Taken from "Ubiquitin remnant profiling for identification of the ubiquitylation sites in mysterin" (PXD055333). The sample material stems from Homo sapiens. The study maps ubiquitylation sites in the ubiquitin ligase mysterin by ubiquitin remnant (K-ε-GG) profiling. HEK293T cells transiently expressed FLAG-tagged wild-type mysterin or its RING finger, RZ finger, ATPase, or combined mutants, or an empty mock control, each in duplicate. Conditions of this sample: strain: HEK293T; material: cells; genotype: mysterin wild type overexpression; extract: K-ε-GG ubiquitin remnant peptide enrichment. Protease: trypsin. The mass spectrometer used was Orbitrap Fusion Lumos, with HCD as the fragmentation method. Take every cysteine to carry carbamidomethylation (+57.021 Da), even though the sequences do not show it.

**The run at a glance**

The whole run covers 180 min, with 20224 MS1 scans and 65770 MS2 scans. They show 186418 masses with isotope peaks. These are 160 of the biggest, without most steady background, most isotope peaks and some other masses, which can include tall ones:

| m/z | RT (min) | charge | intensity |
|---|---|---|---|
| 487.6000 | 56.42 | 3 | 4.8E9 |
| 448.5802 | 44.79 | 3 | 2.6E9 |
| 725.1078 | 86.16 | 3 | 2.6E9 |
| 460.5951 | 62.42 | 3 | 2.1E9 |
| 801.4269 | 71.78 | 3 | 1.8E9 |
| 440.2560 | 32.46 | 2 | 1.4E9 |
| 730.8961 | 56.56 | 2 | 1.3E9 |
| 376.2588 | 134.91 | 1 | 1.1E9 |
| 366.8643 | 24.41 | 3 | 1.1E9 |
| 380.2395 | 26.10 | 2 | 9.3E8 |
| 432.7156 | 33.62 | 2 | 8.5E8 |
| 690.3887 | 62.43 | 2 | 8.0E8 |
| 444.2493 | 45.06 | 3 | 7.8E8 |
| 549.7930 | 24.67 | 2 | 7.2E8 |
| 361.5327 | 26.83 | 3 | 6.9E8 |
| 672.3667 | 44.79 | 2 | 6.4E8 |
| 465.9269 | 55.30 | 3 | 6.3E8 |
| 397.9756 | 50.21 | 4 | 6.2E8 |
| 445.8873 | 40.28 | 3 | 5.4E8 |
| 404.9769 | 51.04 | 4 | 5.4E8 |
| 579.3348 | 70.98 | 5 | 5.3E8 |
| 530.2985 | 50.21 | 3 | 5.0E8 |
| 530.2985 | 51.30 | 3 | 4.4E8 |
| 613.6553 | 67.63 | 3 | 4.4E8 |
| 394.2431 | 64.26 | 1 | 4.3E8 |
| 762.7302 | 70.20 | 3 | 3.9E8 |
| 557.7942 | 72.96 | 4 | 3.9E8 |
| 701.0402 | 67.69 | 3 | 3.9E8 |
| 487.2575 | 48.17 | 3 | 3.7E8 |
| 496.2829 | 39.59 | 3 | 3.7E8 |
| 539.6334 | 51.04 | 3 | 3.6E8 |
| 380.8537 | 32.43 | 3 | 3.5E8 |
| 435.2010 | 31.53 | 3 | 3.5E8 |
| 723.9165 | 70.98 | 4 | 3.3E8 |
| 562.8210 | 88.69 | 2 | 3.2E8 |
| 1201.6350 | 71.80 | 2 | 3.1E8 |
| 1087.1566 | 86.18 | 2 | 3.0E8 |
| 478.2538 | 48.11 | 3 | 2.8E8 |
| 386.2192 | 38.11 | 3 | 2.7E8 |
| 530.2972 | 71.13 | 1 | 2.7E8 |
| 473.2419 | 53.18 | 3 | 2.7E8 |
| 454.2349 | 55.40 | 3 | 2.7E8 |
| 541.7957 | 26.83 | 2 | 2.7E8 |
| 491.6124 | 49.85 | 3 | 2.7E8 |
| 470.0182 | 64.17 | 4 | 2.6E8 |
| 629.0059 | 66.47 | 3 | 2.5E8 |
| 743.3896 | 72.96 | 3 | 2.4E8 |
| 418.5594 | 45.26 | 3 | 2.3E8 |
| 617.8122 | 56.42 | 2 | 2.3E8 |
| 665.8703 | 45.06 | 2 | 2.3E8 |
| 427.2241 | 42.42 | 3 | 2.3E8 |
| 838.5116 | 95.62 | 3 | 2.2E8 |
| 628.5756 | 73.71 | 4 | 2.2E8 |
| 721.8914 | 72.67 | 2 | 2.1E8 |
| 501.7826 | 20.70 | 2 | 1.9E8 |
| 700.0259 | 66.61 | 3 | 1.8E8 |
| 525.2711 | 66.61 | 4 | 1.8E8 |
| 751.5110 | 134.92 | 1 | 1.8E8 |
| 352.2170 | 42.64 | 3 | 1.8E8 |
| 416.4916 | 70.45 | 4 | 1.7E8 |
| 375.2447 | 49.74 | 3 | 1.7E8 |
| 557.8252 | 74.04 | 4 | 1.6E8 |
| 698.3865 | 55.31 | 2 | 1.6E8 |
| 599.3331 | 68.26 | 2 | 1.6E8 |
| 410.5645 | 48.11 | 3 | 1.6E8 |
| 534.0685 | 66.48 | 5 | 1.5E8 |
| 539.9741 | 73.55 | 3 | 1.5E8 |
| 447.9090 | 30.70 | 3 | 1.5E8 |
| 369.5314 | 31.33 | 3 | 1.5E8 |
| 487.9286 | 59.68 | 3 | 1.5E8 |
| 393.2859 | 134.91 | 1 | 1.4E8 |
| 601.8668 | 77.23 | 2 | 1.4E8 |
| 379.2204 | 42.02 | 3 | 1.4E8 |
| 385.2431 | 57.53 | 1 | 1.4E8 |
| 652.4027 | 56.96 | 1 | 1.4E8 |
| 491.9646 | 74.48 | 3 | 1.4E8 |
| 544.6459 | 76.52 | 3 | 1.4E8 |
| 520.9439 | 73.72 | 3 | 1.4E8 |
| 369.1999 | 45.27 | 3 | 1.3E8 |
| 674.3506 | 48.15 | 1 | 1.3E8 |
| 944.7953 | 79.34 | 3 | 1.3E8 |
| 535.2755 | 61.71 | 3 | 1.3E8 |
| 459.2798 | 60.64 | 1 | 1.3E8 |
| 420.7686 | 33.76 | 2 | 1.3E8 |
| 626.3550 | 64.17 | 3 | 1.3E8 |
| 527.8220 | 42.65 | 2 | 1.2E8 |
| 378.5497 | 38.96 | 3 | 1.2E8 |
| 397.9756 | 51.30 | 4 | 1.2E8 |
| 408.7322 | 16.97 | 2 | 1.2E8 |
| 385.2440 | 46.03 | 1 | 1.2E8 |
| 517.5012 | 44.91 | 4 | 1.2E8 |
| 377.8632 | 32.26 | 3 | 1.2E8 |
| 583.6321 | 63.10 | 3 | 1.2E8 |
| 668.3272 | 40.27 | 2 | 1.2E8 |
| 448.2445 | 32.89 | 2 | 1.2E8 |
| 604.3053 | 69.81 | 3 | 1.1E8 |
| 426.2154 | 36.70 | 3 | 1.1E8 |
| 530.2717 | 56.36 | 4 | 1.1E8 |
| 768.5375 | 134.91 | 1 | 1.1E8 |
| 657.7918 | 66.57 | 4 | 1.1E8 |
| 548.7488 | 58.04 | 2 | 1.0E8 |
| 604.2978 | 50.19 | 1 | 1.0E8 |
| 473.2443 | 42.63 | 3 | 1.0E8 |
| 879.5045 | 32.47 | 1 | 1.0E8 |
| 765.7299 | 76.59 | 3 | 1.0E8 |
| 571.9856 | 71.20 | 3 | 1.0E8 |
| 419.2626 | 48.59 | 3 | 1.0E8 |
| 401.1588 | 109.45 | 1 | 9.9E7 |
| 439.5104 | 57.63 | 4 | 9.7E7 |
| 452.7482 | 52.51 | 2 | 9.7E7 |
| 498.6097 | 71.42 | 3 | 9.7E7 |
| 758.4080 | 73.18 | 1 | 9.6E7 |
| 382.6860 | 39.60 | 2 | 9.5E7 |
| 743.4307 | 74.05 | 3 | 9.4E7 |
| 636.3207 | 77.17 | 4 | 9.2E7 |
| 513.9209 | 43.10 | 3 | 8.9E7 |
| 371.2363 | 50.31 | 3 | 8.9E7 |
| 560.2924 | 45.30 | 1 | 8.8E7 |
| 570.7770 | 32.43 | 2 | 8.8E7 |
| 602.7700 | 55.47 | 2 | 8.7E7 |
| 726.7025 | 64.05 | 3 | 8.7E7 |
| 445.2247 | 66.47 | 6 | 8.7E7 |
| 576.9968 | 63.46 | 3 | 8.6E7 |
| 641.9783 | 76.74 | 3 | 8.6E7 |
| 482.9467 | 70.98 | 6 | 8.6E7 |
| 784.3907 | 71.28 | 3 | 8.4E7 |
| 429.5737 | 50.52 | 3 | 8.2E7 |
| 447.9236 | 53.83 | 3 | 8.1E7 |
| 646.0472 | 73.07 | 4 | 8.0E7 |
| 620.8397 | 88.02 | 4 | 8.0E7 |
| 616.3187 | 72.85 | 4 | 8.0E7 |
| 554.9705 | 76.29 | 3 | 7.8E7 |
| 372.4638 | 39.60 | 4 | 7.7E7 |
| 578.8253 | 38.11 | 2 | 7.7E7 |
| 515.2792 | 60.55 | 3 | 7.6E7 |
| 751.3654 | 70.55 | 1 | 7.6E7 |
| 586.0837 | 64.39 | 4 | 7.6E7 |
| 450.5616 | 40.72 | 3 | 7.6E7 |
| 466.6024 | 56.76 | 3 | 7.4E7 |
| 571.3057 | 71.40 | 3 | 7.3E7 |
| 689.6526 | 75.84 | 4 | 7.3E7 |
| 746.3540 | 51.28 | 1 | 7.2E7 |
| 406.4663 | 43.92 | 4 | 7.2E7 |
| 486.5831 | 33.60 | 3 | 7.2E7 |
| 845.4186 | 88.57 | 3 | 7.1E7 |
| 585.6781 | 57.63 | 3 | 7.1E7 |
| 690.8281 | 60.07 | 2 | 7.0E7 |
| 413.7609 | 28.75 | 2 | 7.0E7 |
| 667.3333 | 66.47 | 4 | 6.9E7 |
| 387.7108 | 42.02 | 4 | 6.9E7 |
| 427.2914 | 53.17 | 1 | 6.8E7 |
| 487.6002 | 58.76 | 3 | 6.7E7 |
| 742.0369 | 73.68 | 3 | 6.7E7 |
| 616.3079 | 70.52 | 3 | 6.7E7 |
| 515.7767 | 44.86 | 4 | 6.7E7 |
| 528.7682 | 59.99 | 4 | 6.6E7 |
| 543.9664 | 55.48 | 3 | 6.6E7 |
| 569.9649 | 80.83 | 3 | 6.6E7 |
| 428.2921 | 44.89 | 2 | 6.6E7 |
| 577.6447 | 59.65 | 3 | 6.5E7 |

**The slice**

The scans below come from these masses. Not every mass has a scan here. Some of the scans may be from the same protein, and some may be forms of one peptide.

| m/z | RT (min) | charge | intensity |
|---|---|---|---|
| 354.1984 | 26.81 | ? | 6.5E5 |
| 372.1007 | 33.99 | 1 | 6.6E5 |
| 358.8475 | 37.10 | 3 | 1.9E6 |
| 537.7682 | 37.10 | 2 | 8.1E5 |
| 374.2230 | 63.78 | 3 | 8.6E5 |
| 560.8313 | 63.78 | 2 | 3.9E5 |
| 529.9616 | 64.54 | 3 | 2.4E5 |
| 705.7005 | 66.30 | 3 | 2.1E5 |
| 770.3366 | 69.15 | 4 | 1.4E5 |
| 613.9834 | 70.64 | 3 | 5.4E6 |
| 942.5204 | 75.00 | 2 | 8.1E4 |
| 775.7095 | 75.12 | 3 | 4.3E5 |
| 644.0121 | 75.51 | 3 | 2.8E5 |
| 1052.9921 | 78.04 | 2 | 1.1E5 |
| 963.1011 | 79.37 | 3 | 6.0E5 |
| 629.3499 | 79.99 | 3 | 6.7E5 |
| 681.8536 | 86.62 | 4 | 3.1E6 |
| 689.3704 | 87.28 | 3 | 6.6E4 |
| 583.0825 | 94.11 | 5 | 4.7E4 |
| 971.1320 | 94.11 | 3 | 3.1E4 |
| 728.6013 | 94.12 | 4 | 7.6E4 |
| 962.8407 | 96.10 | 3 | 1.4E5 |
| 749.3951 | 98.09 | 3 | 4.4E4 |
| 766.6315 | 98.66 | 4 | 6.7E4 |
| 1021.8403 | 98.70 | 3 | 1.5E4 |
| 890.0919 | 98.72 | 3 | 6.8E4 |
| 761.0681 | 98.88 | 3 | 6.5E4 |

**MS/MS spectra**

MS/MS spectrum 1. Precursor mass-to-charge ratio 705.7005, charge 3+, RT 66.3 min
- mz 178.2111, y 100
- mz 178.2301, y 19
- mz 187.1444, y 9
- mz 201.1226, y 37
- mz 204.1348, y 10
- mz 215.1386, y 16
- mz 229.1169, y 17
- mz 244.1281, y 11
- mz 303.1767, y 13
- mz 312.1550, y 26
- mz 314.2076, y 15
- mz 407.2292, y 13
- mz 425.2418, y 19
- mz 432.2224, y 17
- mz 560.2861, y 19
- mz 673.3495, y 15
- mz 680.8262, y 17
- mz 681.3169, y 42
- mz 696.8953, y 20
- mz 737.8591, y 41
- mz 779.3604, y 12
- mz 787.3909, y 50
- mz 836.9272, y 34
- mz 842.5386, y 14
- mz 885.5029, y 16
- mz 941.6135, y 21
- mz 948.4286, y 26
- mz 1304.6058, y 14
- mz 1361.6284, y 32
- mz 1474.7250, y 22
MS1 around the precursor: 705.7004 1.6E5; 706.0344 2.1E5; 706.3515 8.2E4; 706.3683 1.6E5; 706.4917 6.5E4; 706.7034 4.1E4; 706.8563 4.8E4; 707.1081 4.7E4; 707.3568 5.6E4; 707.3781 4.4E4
Rank 1: EVTIVVLGNK[GG]CDLQEQR (0.99)
Source protein: NF-kappa-B inhibitor-interacting Ras-like protein 2 (NKIRAS2, Q9NYR9)
Ion assignments:
187.1444: internal TI-CO
201.1226: a2+
215.1386: internal TI
229.1169: b2+
303.1767: y2+
312.1550: b3-H2O+
314.2076: internal VTI
425.2418: b4-H2O+
432.2224: y3+
560.2861: y4+
681.3169: y10++
737.8591: y11++
787.3909: y12++
836.9272: y13++
948.4286: y7+
1304.6058: y9+
1361.6284: y10+
1474.7250: y11+

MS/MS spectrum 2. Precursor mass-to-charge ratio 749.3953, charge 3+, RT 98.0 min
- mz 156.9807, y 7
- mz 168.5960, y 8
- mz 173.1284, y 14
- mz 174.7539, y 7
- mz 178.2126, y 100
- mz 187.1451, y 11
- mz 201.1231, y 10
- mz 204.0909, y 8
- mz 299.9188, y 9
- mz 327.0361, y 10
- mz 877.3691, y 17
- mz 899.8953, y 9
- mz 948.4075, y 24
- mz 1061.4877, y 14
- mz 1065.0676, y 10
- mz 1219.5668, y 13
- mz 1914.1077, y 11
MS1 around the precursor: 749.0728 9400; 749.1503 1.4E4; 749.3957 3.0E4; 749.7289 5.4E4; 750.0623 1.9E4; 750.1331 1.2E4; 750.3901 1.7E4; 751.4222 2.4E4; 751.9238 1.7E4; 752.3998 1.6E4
Rank 1: SLTTLGK[GG]VISALAEMDSGPNK (0.90)
Source protein: Kinesin-like protein KIF1A (KIF1A, Q12756)
Ion assignments:
173.1284: a2+
201.1231: b2+
877.3691: y8+
948.4075: y9+
1061.4877: y10+
1219.5668: y12+

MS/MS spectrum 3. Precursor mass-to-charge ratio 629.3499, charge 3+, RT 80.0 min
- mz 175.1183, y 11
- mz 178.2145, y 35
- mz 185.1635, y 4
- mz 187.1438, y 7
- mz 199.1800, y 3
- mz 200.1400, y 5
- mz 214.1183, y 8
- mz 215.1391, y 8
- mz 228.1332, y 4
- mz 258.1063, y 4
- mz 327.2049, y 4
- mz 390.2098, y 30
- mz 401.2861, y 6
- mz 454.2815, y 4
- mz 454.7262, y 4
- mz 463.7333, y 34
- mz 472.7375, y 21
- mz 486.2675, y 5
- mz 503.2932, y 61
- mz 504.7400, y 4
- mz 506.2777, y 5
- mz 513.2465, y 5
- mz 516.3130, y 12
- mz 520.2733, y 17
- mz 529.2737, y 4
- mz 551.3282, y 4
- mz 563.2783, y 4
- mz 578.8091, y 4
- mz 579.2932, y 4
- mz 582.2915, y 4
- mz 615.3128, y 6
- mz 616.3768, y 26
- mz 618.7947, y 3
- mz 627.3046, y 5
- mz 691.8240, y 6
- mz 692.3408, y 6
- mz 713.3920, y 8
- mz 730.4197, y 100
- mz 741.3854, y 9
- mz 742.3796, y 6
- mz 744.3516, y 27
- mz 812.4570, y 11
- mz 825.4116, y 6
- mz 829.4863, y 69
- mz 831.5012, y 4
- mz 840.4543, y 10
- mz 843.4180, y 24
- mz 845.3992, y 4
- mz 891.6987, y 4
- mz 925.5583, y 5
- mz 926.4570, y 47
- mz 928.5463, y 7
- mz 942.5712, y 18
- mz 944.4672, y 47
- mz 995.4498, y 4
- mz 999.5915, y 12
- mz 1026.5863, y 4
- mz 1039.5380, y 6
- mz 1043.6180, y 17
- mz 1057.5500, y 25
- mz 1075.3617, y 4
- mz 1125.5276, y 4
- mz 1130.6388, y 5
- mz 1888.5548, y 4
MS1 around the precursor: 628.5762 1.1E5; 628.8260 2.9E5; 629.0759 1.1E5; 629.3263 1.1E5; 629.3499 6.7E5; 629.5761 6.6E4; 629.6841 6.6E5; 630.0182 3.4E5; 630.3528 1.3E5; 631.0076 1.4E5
Rank 1: TK[GG]GVDEVTIVNILTNR (0.99)
Source protein: Annexin A2 (ANXA2, P07355)
Ion assignments:
175.1183: y1+
187.1438: internal TI-CO
200.1400: internal NI-CO
214.1183: internal VN
215.1391: internal TI
228.1332: internal NI
327.2049: internal IVN
390.2098: y3+
463.7333: b8-H2O++
472.7375: b8++
486.2675: y4-NH3+
503.2932: y4+
520.2733: b9-H2O++
529.2737: b9++
578.8091: b10++
615.3128: b5+
616.3768: y5+
713.3920: y6-NH3+
730.4197: y6+
744.3516: b6+
812.4570: y7-NH3+
825.4116: b7-H2O+
829.4863: y7+
843.4180: b7+
926.4570: b8-H2O+
942.5712: y8+
944.4672: b8+
1026.5863: y9-NH3+
1039.5380: b9-H2O+
1043.6180: y9+
1057.5500: b9+

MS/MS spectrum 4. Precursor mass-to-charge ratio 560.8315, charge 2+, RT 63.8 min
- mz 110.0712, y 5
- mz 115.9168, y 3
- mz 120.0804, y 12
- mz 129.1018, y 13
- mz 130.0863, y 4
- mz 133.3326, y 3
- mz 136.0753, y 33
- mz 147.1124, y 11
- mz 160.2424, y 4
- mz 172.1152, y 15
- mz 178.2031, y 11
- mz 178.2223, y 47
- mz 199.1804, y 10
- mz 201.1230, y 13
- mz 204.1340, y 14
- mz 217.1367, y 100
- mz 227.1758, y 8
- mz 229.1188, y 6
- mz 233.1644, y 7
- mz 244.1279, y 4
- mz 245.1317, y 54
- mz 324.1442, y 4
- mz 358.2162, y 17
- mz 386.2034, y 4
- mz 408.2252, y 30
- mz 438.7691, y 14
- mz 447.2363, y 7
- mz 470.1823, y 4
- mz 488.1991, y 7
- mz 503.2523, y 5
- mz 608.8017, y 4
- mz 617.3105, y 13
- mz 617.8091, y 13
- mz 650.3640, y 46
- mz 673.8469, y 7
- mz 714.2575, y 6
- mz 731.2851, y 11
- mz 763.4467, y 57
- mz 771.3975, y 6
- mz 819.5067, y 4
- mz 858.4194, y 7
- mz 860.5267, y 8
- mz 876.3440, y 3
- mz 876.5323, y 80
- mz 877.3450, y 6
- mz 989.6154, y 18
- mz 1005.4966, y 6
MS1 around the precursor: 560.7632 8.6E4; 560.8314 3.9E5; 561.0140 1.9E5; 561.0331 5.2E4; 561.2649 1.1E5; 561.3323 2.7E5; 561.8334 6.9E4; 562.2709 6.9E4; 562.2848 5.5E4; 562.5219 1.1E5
Rank 1: MLLLK[GG]GFGK (0.99)
Source protein: Pyridoxine-5'-phosphate oxidase (PNPO, Q9NVS9)
Ion assignments:
120.0804: imm(F)
129.1018: y1-H2O+
130.0863: y1-NH3+
147.1124: y1+
199.1804: internal LL-CO
204.1340: y2+
217.1367: a2+
227.1758: internal LL
245.1317: b2+
358.2162: b3+
408.2252: y4+
438.7691: y7++
447.2363: internal K[GG]GF
650.3640: y5+
763.4467: y6+
876.5323: y7+
989.6154: y8+

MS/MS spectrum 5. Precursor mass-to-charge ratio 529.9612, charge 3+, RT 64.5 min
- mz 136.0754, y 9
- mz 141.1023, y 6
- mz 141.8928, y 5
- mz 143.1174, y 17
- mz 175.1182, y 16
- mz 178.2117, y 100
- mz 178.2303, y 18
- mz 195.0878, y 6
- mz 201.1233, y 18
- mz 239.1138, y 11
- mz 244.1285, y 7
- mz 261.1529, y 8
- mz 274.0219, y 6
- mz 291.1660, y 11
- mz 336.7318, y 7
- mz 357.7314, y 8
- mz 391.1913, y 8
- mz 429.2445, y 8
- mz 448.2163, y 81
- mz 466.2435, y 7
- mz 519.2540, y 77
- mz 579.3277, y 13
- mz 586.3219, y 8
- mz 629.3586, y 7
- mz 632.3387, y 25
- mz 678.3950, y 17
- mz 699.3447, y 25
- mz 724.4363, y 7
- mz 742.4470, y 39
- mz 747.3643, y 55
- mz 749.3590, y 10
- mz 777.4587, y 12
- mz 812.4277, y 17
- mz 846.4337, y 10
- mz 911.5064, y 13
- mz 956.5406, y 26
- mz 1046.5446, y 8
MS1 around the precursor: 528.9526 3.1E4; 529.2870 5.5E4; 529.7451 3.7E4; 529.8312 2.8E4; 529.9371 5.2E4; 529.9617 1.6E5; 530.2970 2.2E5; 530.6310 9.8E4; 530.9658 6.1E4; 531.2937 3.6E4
Rank 1: VSK[GG]ISLVDLAGSER (0.99)
Source protein: Kinesin-like protein KIF1A (KIF1A, Q12756) (or a close relative)
Ion assignments:
175.1182: y1+
201.1233: internal IS
391.1913: y3+
429.2445: b3+
448.2163: y4+
519.2540: y5+
629.3586: b5+
632.3387: y6+
724.4363: b6-H2O+
742.4470: b6+
747.3643: y7+
846.4337: y8+
956.5406: b8+
1046.5446: y10+

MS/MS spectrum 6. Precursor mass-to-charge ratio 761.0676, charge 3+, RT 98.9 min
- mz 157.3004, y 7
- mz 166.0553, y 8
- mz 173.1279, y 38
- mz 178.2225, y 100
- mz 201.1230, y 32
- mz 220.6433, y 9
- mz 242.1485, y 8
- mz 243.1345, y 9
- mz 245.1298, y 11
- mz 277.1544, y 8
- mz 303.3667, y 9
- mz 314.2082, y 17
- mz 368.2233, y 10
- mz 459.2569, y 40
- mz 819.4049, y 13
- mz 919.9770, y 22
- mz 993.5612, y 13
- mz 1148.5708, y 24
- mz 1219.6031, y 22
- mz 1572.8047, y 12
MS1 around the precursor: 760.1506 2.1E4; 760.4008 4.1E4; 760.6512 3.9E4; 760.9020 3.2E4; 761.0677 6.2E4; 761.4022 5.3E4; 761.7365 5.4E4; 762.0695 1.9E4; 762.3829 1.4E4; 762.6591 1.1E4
Rank 1: SLLEPFVYLASK[GG]MTQPQSK (0.90)
Source protein: NF-kappa-B inhibitor-interacting Ras-like protein 2 (NKIRAS2, Q9NYR9)
Ion assignments:
173.1279: a2+
201.1230: b2+
243.1345: internal LE
245.1298: internal PF
277.1544: internal YL
314.2082: b3+
459.2569: y4+
819.4049: y7+
919.9770: y15++
1148.5708: y9+
1219.6031: y10+

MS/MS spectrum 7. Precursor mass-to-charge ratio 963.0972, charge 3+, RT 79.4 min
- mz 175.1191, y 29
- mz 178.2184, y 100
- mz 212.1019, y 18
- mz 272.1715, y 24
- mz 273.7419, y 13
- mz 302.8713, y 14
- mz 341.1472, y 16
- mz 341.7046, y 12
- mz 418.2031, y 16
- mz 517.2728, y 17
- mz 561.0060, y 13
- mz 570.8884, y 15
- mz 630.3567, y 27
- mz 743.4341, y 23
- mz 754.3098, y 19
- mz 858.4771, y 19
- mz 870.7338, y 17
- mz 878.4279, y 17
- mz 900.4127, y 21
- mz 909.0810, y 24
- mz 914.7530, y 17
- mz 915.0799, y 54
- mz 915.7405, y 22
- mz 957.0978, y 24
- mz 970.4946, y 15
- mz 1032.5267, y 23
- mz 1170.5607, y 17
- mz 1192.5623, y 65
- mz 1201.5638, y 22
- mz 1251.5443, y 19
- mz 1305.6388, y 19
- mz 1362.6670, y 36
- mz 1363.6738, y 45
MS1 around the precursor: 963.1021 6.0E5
Rank 1: no reliable match

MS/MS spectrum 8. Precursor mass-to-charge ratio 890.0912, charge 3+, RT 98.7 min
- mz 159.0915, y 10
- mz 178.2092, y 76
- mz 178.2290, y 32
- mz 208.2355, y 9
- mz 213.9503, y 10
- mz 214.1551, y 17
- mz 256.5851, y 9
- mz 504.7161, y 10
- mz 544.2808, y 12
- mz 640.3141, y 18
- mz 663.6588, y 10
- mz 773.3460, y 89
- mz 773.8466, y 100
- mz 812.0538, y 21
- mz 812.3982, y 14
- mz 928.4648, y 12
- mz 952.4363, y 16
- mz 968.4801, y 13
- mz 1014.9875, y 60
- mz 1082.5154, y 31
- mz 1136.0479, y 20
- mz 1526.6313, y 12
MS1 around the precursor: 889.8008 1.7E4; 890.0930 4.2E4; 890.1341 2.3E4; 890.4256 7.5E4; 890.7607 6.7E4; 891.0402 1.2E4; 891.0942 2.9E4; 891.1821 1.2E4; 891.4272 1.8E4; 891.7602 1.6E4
Rank 1: FSYK[GG]SITTDDWKDFLYSYFK (0.60); alternatively something else (0.40)
Source protein: Leukotriene A-4 hydrolase (LTA4H, P09960), if the peptide is right
Ion assignments:
159.0915: imm(W)
544.2808: y4+
640.3141: b4+
1014.9875: y16++
1082.5154: y8+
1136.0479: y17++

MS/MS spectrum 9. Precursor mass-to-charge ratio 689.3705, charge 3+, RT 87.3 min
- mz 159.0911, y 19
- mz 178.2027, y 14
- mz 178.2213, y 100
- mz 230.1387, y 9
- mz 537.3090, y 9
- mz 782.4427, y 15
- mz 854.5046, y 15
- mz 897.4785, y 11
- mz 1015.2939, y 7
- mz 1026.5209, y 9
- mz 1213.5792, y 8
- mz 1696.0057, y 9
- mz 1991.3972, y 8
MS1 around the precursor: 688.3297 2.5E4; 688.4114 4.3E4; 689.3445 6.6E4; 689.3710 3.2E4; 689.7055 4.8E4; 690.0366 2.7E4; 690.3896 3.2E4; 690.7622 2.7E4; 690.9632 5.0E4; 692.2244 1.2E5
Rank 1: K[GG]LGTLNLWEDPYYLVK (0.90)
Source protein: Cytoplasmic dynein 2 heavy chain 1 (DYNC2H1, Q8NCM8)
Ion assignments:
159.0911: imm(W)
782.4427: y6+
854.5046: b7+
897.4785: y7+
1026.5209: y8+

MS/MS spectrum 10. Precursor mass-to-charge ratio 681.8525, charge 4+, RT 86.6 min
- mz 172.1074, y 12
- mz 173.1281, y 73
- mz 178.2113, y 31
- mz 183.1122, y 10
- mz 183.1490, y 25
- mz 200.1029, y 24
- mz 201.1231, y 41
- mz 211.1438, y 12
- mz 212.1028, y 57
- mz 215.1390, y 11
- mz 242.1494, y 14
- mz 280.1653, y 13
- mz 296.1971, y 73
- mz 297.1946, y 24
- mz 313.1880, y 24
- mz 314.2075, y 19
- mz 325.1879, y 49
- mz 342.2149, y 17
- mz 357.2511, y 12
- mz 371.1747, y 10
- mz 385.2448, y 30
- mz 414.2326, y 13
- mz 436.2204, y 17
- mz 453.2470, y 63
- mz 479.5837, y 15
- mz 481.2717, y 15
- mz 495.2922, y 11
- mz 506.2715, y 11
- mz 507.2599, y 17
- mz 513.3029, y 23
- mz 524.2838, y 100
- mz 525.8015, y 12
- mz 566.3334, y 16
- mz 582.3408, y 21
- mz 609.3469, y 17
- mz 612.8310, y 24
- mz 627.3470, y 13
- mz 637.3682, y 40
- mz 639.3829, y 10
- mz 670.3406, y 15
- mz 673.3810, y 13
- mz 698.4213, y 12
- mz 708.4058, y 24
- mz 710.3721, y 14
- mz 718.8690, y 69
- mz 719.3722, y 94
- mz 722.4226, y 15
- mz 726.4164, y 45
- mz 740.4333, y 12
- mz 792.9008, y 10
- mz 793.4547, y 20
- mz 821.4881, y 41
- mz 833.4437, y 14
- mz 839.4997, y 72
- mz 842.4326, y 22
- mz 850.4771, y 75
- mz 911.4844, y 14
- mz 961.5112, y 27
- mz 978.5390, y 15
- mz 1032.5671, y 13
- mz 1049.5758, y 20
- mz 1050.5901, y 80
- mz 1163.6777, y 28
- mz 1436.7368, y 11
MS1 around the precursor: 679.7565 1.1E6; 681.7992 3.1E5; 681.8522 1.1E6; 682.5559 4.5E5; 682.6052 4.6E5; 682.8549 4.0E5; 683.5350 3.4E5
Rank 1: none found

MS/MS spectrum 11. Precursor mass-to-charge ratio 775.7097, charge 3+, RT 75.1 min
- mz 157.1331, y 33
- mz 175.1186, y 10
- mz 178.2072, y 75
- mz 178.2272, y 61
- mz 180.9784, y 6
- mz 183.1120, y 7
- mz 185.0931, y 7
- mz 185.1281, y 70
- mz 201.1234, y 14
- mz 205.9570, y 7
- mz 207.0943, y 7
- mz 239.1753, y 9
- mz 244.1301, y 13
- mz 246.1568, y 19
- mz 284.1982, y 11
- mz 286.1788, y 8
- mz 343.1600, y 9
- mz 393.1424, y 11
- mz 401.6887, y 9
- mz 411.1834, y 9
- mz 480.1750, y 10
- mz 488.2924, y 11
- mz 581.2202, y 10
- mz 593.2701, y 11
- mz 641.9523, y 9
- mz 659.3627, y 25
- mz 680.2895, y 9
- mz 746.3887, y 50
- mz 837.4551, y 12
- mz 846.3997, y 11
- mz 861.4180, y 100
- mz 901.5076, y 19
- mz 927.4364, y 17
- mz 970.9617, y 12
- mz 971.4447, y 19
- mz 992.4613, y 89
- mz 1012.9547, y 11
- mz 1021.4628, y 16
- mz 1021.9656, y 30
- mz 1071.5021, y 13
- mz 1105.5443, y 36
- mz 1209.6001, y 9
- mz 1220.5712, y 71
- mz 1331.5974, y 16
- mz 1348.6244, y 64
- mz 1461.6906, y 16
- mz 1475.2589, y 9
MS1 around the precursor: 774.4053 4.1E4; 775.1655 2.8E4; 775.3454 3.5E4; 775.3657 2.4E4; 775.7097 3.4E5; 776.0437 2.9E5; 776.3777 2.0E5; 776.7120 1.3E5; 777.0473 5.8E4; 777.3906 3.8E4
Rank 1: LAVTSYNDIQDLMDSGNK[GG]AR (0.99)
Source protein: Kinesin-like protein KIF1A (KIF1A, Q12756)
Ion assignments:
157.1331: a2+
175.1186: y1+
183.1120: internal VT-H2O
185.1281: b2+
201.1234: internal VT
246.1568: y2+
284.1982: b3+
343.1600: internal NDI
393.1424: internal YND
480.1750: internal SYND
488.2924: y3+
659.3627: y5+
746.3887: y6+
846.3997: b8-H2O+
861.4180: y7+
927.4364: y15++
992.4613: y8+
1012.9547: y17-NH3++
1021.4628: y17++
1021.9656: y17++ isotope
1105.5443: b10+
1220.5712: b11+
1331.5974: y11-NH3+
1348.6244: y11+
1461.6906: y12+

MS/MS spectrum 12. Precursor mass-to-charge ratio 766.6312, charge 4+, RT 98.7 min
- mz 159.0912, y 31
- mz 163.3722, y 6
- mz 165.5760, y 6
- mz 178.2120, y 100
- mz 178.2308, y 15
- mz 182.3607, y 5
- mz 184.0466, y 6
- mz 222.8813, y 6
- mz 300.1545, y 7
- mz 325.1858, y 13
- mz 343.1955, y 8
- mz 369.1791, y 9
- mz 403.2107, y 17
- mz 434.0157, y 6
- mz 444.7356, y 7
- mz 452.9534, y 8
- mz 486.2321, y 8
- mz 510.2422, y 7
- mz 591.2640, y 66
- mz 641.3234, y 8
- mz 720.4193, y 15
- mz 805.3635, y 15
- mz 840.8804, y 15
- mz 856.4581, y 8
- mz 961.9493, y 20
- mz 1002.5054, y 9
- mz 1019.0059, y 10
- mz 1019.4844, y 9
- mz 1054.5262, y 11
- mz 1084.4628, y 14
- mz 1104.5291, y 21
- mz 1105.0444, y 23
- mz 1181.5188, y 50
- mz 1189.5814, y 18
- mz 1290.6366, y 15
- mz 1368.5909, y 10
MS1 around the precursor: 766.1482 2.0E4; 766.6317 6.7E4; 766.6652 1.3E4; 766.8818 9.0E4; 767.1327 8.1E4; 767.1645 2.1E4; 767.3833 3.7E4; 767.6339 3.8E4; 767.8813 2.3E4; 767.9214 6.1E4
Rank 1: ADIWSLGITAIELAK[GG]GEPPNSDMHPMR (0.90)
Source protein: Serine/threonine-protein kinase 26 (STK26, Q9P289)
Ion assignments:
159.0912: imm(W)
300.1545: b3+
343.1955: internal GITA
403.2107: y3+
486.2321: b4+
591.2640: y10++
805.3635: y13++
840.8804: y14++
856.4581: b8+
961.9493: y16++
1084.4628: y9+
1104.5291: y19++
1181.5188: y10+
1189.5814: y21++

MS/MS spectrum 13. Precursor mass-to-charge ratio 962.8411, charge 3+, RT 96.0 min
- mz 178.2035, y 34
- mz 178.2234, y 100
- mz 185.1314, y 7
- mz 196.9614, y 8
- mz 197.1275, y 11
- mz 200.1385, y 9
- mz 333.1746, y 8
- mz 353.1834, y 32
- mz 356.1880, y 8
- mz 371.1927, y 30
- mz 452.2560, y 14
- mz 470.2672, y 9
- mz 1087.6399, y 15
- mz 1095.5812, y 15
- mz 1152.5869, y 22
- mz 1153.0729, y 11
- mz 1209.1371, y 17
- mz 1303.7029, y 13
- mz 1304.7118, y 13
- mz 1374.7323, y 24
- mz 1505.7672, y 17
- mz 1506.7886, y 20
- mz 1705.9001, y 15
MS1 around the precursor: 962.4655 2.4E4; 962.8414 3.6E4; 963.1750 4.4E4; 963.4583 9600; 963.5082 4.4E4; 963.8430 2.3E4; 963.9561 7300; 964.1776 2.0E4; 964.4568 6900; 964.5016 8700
Rank 1: ELQVLDGANIQSIMASEK[GG]QVNILMK (0.90)
Source protein: Exocyst complex component 1 (EXOC1, Q9NV70)
Ion assignments:
353.1834: b3-H2O+
371.1927: b3+
452.2560: b4-H2O+
470.2672: b4+
1087.6399: y8+
1152.5869: y20++
1209.1371: y21++
1303.7029: y10+
1304.7118: y10+ isotope
1374.7323: y11+
1505.7672: y12+
1705.9001: y14+

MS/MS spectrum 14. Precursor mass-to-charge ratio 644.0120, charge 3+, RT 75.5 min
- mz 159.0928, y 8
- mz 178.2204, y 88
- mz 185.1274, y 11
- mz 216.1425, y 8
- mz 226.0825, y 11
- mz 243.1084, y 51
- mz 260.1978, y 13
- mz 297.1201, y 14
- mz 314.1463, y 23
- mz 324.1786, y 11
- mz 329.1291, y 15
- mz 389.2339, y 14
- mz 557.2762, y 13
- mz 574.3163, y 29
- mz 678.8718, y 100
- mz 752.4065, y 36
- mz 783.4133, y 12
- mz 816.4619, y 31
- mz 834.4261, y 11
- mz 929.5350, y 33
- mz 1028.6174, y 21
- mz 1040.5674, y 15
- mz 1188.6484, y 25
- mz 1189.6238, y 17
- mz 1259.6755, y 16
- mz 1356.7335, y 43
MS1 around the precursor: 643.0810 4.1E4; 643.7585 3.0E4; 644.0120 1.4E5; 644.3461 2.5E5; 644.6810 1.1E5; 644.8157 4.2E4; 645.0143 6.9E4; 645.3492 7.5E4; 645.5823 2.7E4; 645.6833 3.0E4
Rank 1: NQALFPACVLK[GG]NAELK (0.99)
Source protein: ATP-dependent RNA helicase DDX1 (DDX1, Q92499)
Ion assignments:
185.1274: internal AL
226.0825: b2-NH3+
243.1084: b2+
260.1978: y2+
297.1201: b3-NH3+
314.1463: b3+
329.1291: internal PAC
389.2339: y3+
557.2762: b5-NH3+
574.3163: y5+
678.8718: b11++
752.4065: y12++
816.4619: y6+
929.5350: y7+
1028.6174: y8+
1188.6484: y9+
1259.6755: y10+
1356.7335: b11+

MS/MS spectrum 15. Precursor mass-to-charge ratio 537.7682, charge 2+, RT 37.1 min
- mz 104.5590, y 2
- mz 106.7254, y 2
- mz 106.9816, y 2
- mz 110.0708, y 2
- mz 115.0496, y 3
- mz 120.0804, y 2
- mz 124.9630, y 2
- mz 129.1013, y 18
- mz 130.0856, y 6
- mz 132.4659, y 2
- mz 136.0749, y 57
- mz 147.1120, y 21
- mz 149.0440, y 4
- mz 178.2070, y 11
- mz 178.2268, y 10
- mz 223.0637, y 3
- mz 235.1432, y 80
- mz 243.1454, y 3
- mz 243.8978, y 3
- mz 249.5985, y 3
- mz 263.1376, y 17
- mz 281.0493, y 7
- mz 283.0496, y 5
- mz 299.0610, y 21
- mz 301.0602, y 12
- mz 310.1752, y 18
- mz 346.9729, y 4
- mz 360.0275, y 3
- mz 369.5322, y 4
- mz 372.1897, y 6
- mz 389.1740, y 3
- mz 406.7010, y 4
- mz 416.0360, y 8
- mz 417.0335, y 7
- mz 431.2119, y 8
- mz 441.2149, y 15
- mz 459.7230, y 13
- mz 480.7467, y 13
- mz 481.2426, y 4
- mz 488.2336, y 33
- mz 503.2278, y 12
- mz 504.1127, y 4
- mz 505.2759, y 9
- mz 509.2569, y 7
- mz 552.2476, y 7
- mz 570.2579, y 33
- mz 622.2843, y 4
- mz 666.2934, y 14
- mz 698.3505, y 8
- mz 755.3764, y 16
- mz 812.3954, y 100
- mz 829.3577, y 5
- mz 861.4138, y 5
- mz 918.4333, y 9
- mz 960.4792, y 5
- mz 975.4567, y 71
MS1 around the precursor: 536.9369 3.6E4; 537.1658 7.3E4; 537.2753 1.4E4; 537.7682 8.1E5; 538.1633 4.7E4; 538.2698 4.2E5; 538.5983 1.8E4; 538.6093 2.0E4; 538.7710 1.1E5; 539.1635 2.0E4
Rank 1: VYK[GG]EMYK (0.99)
Source protein: Annexin A2 (ANXA2, P07355) (or a close relative)
Ion assignments:
129.1013: y1-H2O+
130.0856: y1-NH3+
136.0749: imm(Y)
147.1120: y1+
235.1432: a2+
263.1376: b2+
310.1752: y2+
372.1897: internal K[GG]E
406.7010: y5++
441.2149: y3+
488.2336: y6++
503.2278: internal K[GG]EM
505.2759: b3+
552.2476: y4-H2O+
570.2579: y4+
666.2934: internal YK[GG]EM
812.3954: y5+
975.4567: y6+

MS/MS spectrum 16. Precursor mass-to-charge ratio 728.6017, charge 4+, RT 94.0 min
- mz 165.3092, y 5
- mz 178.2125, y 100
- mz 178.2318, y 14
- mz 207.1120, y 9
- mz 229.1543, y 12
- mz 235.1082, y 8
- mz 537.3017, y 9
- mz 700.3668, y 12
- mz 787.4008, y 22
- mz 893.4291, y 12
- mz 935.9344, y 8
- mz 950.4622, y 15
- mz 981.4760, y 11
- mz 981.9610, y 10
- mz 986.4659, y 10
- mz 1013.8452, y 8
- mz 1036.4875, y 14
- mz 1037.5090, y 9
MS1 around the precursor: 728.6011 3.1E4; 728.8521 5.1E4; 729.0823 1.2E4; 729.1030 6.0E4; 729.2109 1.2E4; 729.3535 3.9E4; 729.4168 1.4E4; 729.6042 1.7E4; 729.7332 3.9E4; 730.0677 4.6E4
Rank 1: FSYK[GG]SITTDDWKDFLYSYFKDK (0.85); alternatively FSYKSITTDDWK[GG]DFLYSYFKDK (0.05)
Source protein: Leukotriene A-4 hydrolase (LTA4H, P09960)
Ion assignments under the best match:
207.1120: a2+
235.1082: b2+
537.3017: y4+
700.3668: y5+
787.4008: y6+
950.4622: y7+
981.4760: b15++
1036.4875: y16++

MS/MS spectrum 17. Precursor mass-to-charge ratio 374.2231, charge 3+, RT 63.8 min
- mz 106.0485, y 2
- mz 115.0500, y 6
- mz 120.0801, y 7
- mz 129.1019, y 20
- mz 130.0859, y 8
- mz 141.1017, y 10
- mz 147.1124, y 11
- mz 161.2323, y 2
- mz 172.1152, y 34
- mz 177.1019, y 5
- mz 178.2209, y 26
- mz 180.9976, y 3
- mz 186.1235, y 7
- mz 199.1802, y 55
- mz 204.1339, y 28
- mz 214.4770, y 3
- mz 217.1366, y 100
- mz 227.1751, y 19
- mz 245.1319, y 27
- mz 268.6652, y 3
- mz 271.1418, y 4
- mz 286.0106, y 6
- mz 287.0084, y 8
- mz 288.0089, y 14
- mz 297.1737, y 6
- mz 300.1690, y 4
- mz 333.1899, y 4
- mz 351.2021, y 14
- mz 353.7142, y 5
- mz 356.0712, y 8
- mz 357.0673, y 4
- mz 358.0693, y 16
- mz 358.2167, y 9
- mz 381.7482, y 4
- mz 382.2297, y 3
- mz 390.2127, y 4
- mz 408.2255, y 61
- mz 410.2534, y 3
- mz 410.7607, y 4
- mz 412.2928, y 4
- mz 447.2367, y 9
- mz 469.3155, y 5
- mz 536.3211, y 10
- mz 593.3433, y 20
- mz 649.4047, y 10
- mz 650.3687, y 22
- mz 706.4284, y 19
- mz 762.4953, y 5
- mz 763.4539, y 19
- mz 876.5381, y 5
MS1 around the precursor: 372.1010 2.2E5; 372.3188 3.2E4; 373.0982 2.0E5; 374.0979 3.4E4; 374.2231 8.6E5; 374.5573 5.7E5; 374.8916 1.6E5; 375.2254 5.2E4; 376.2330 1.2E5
Same neutral mass as scan 4, at another charge and at about the same time. Recurring here: scan 4's b2+, b3+, y1+, y2+, y4+, y5+, y6+ and y7+.
Rank 1: MLLLK[GG]GFGK (0.99)
Source protein: Pyridoxine-5'-phosphate oxidase (PNPO, Q9NVS9)
Ion assignments:
120.0801: imm(F)
129.1019: y1-H2O+
130.0859: y1-NH3+
147.1124: y1+
186.1235: y2-H2O+
199.1802: internal LL-CO
204.1339: y2+
217.1366: a2+
227.1751: internal LL
245.1319: b2+
300.1690: internal K[GG]G
351.2021: y3+
358.2167: b3+
382.2297: y6++
390.2127: y4-H2O+
408.2255: y4+
447.2367: internal K[GG]GF
469.3155: internal LLK[GG]
650.3687: y5+
763.4539: y6+
876.5381: y7+

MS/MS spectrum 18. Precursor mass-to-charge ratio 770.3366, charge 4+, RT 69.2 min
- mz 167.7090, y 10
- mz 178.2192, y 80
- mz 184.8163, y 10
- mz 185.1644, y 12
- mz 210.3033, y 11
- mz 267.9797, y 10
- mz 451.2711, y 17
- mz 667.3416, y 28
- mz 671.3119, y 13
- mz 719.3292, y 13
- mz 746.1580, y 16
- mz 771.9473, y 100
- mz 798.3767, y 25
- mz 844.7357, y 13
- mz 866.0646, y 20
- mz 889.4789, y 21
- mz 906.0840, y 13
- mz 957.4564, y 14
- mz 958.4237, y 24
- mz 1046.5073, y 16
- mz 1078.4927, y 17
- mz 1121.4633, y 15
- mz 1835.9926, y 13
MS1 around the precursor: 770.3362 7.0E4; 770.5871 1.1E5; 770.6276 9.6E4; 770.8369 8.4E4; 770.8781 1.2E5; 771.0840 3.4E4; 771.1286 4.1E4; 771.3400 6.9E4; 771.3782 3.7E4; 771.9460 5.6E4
Rank 1: HADYIASYGSK[GG]KDDYEYCMSEYLR (0.45); alternatively HADYIASYGSKK[GG]DDYEYCMSEYLR (0.45)
Source protein: Geranylgeranyl transferase type-2 subunit beta (RABGGTB, P53611)
Ion assignments under the best match:
451.2711: y3+
667.3416: y5+
671.3119: b6+
798.3767: y6+
958.4237: y7+
1121.4633: y8+

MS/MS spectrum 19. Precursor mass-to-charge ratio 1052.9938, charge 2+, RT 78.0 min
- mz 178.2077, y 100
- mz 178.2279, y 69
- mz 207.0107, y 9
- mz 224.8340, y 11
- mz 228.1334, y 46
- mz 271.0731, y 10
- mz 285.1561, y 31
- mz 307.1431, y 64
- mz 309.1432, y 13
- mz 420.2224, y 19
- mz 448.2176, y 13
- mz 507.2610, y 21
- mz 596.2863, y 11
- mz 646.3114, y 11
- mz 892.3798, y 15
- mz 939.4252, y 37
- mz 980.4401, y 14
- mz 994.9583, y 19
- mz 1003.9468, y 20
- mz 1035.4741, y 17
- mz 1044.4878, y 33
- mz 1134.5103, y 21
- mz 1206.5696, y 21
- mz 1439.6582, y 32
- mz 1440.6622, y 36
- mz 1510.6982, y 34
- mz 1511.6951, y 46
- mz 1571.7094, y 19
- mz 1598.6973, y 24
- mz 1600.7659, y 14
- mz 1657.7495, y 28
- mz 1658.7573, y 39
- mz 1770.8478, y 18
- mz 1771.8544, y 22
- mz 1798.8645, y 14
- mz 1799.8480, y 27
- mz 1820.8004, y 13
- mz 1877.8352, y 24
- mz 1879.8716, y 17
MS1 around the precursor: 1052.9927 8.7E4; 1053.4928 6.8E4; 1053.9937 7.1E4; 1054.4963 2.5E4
Rank 1: NLGYNDKYDLK[GG]M[Oxidation]VDMR (0.45); alternatively NLGYNDK[GG]YDLKM[Oxidation]VDMR (0.25); alternatively NLGYNDK[GG]YDLKMVDM[Oxidation]R (0.15)
Source protein: Divergent protein kinase domain 1A (DIPK1A, Q5T7M9)
Ion assignments under the best match:
228.1334: b2+
285.1561: b3+
420.2224: a4+
448.2176: b4+
939.4252: y14++
1044.4878: precursor-NH3++
1657.7495: y12+
1658.7573: y12+ isotope
1799.8480: b14+
1820.8004: y13+
1877.8352: y14+

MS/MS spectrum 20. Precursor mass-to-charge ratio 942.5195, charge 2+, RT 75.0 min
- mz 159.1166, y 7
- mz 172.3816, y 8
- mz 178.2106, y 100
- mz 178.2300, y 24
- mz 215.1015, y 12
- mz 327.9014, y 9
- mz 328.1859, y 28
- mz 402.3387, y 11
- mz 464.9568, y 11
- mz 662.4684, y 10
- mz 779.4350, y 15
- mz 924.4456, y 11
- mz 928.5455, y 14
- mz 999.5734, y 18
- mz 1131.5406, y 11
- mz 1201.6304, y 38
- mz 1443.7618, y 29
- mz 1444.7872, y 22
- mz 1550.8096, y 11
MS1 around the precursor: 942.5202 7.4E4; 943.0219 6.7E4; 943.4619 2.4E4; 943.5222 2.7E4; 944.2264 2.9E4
Rank 1: DVIIK[GG]SDAPDTLLLEK (0.90)
Source protein: Geranylgeranyl transferase type-2 subunit beta (RABGGTB, P53611)
Ion assignments:
215.1015: b2+
328.1859: b3+
928.5455: y8+
999.5734: y9+
1201.6304: y11+
1443.7618: y12+

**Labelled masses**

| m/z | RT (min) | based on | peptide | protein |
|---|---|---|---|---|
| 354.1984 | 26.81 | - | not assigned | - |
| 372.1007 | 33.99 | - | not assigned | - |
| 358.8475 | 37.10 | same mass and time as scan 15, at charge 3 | VYK[GG]EMYK | ANXA2 (or a close relative) |
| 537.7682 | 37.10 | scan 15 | VYK[GG]EMYK | ANXA2 (or a close relative) |
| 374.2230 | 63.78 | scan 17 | MLLLK[GG]GFGK | PNPO |
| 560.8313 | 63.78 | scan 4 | MLLLK[GG]GFGK | PNPO |
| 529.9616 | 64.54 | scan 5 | VSK[GG]ISLVDLAGSER | KIF1A (or a close relative) |
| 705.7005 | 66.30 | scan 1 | EVTIVVLGNK[GG]CDLQEQR | NKIRAS2 |
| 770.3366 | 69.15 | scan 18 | HADYIASYGSK[GG]KDDYEYCMSEYLR (site uncertain) | RABGGTB |
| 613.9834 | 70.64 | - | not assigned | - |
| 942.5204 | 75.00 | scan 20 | DVIIK[GG]SDAPDTLLLEK | RABGGTB |
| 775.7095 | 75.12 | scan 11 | LAVTSYNDIQDLMDSGNK[GG]AR | KIF1A |
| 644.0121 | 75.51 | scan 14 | NQALFPACVLK[GG]NAELK | DDX1 |
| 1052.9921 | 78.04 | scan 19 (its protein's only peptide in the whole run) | NLGYNDKYDLK[GG]M[Oxidation]VDMR (site uncertain) | DIPK1A (rests on one peptide) |
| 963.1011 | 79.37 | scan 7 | not assigned | - |
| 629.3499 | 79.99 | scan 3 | TK[GG]GVDEVTIVNILTNR | ANXA2 |
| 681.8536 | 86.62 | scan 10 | not assigned | - |
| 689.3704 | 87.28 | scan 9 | K[GG]LGTLNLWEDPYYLVK | DYNC2H1 |
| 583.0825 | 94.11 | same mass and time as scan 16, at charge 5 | FSYK[GG]SITTDDWKDFLYSYFKDK (site uncertain) | LTA4H |
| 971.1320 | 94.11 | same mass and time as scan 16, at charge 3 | FSYK[GG]SITTDDWKDFLYSYFKDK (site uncertain) | LTA4H |
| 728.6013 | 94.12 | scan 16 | FSYK[GG]SITTDDWKDFLYSYFKDK (site uncertain) | LTA4H |
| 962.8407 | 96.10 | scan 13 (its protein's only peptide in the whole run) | ELQVLDGANIQSIMASEK[GG]QVNILMK | EXOC1 (rests on one peptide) |
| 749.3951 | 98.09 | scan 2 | SLTTLGK[GG]VISALAEMDSGPNK | KIF1A |
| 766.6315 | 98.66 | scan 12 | ADIWSLGITAIELAK[GG]GEPPNSDMHPMR | STK26 |
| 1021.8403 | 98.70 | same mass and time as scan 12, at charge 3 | ADIWSLGITAIELAK[GG]GEPPNSDMHPMR | STK26 |
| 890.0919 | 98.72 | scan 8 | FSYK[GG]SITTDDWKDFLYSYFK (uncertain) | LTA4H, if the peptide is right |
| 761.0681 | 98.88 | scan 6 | SLLEPFVYLASK[GG]MTQPQSK | NKIRAS2 |

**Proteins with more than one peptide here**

- Scans 1 and 6: 2 peptides of NF-kappa-B inhibitor-interacting Ras-like protein 2 (NKIRAS2, Q9NYR9). These scans cover residues 112-128 and 156-174 of its 191 residues.
- Scans 2, 5 and 11: 3 peptides of Kinesin-like protein KIF1A (KIF1A, Q12756). These scans cover residues 184-203, 241-254 and 274-294 of its 1690 residues. 1 of the peptides could also come from a close relative.
- Scans 3 and 15: 2 peptides of Annexin A2 (ANXA2, P07355). These scans cover residues 48-63 and 146-152 of its 339 residues. 1 of the peptides could also come from a close relative.
- Scans 18 and 20: 2 peptides of Geranylgeranyl transferase type-2 subunit beta (RABGGTB, P53611). These scans cover residues 7-46 of its 331 residues.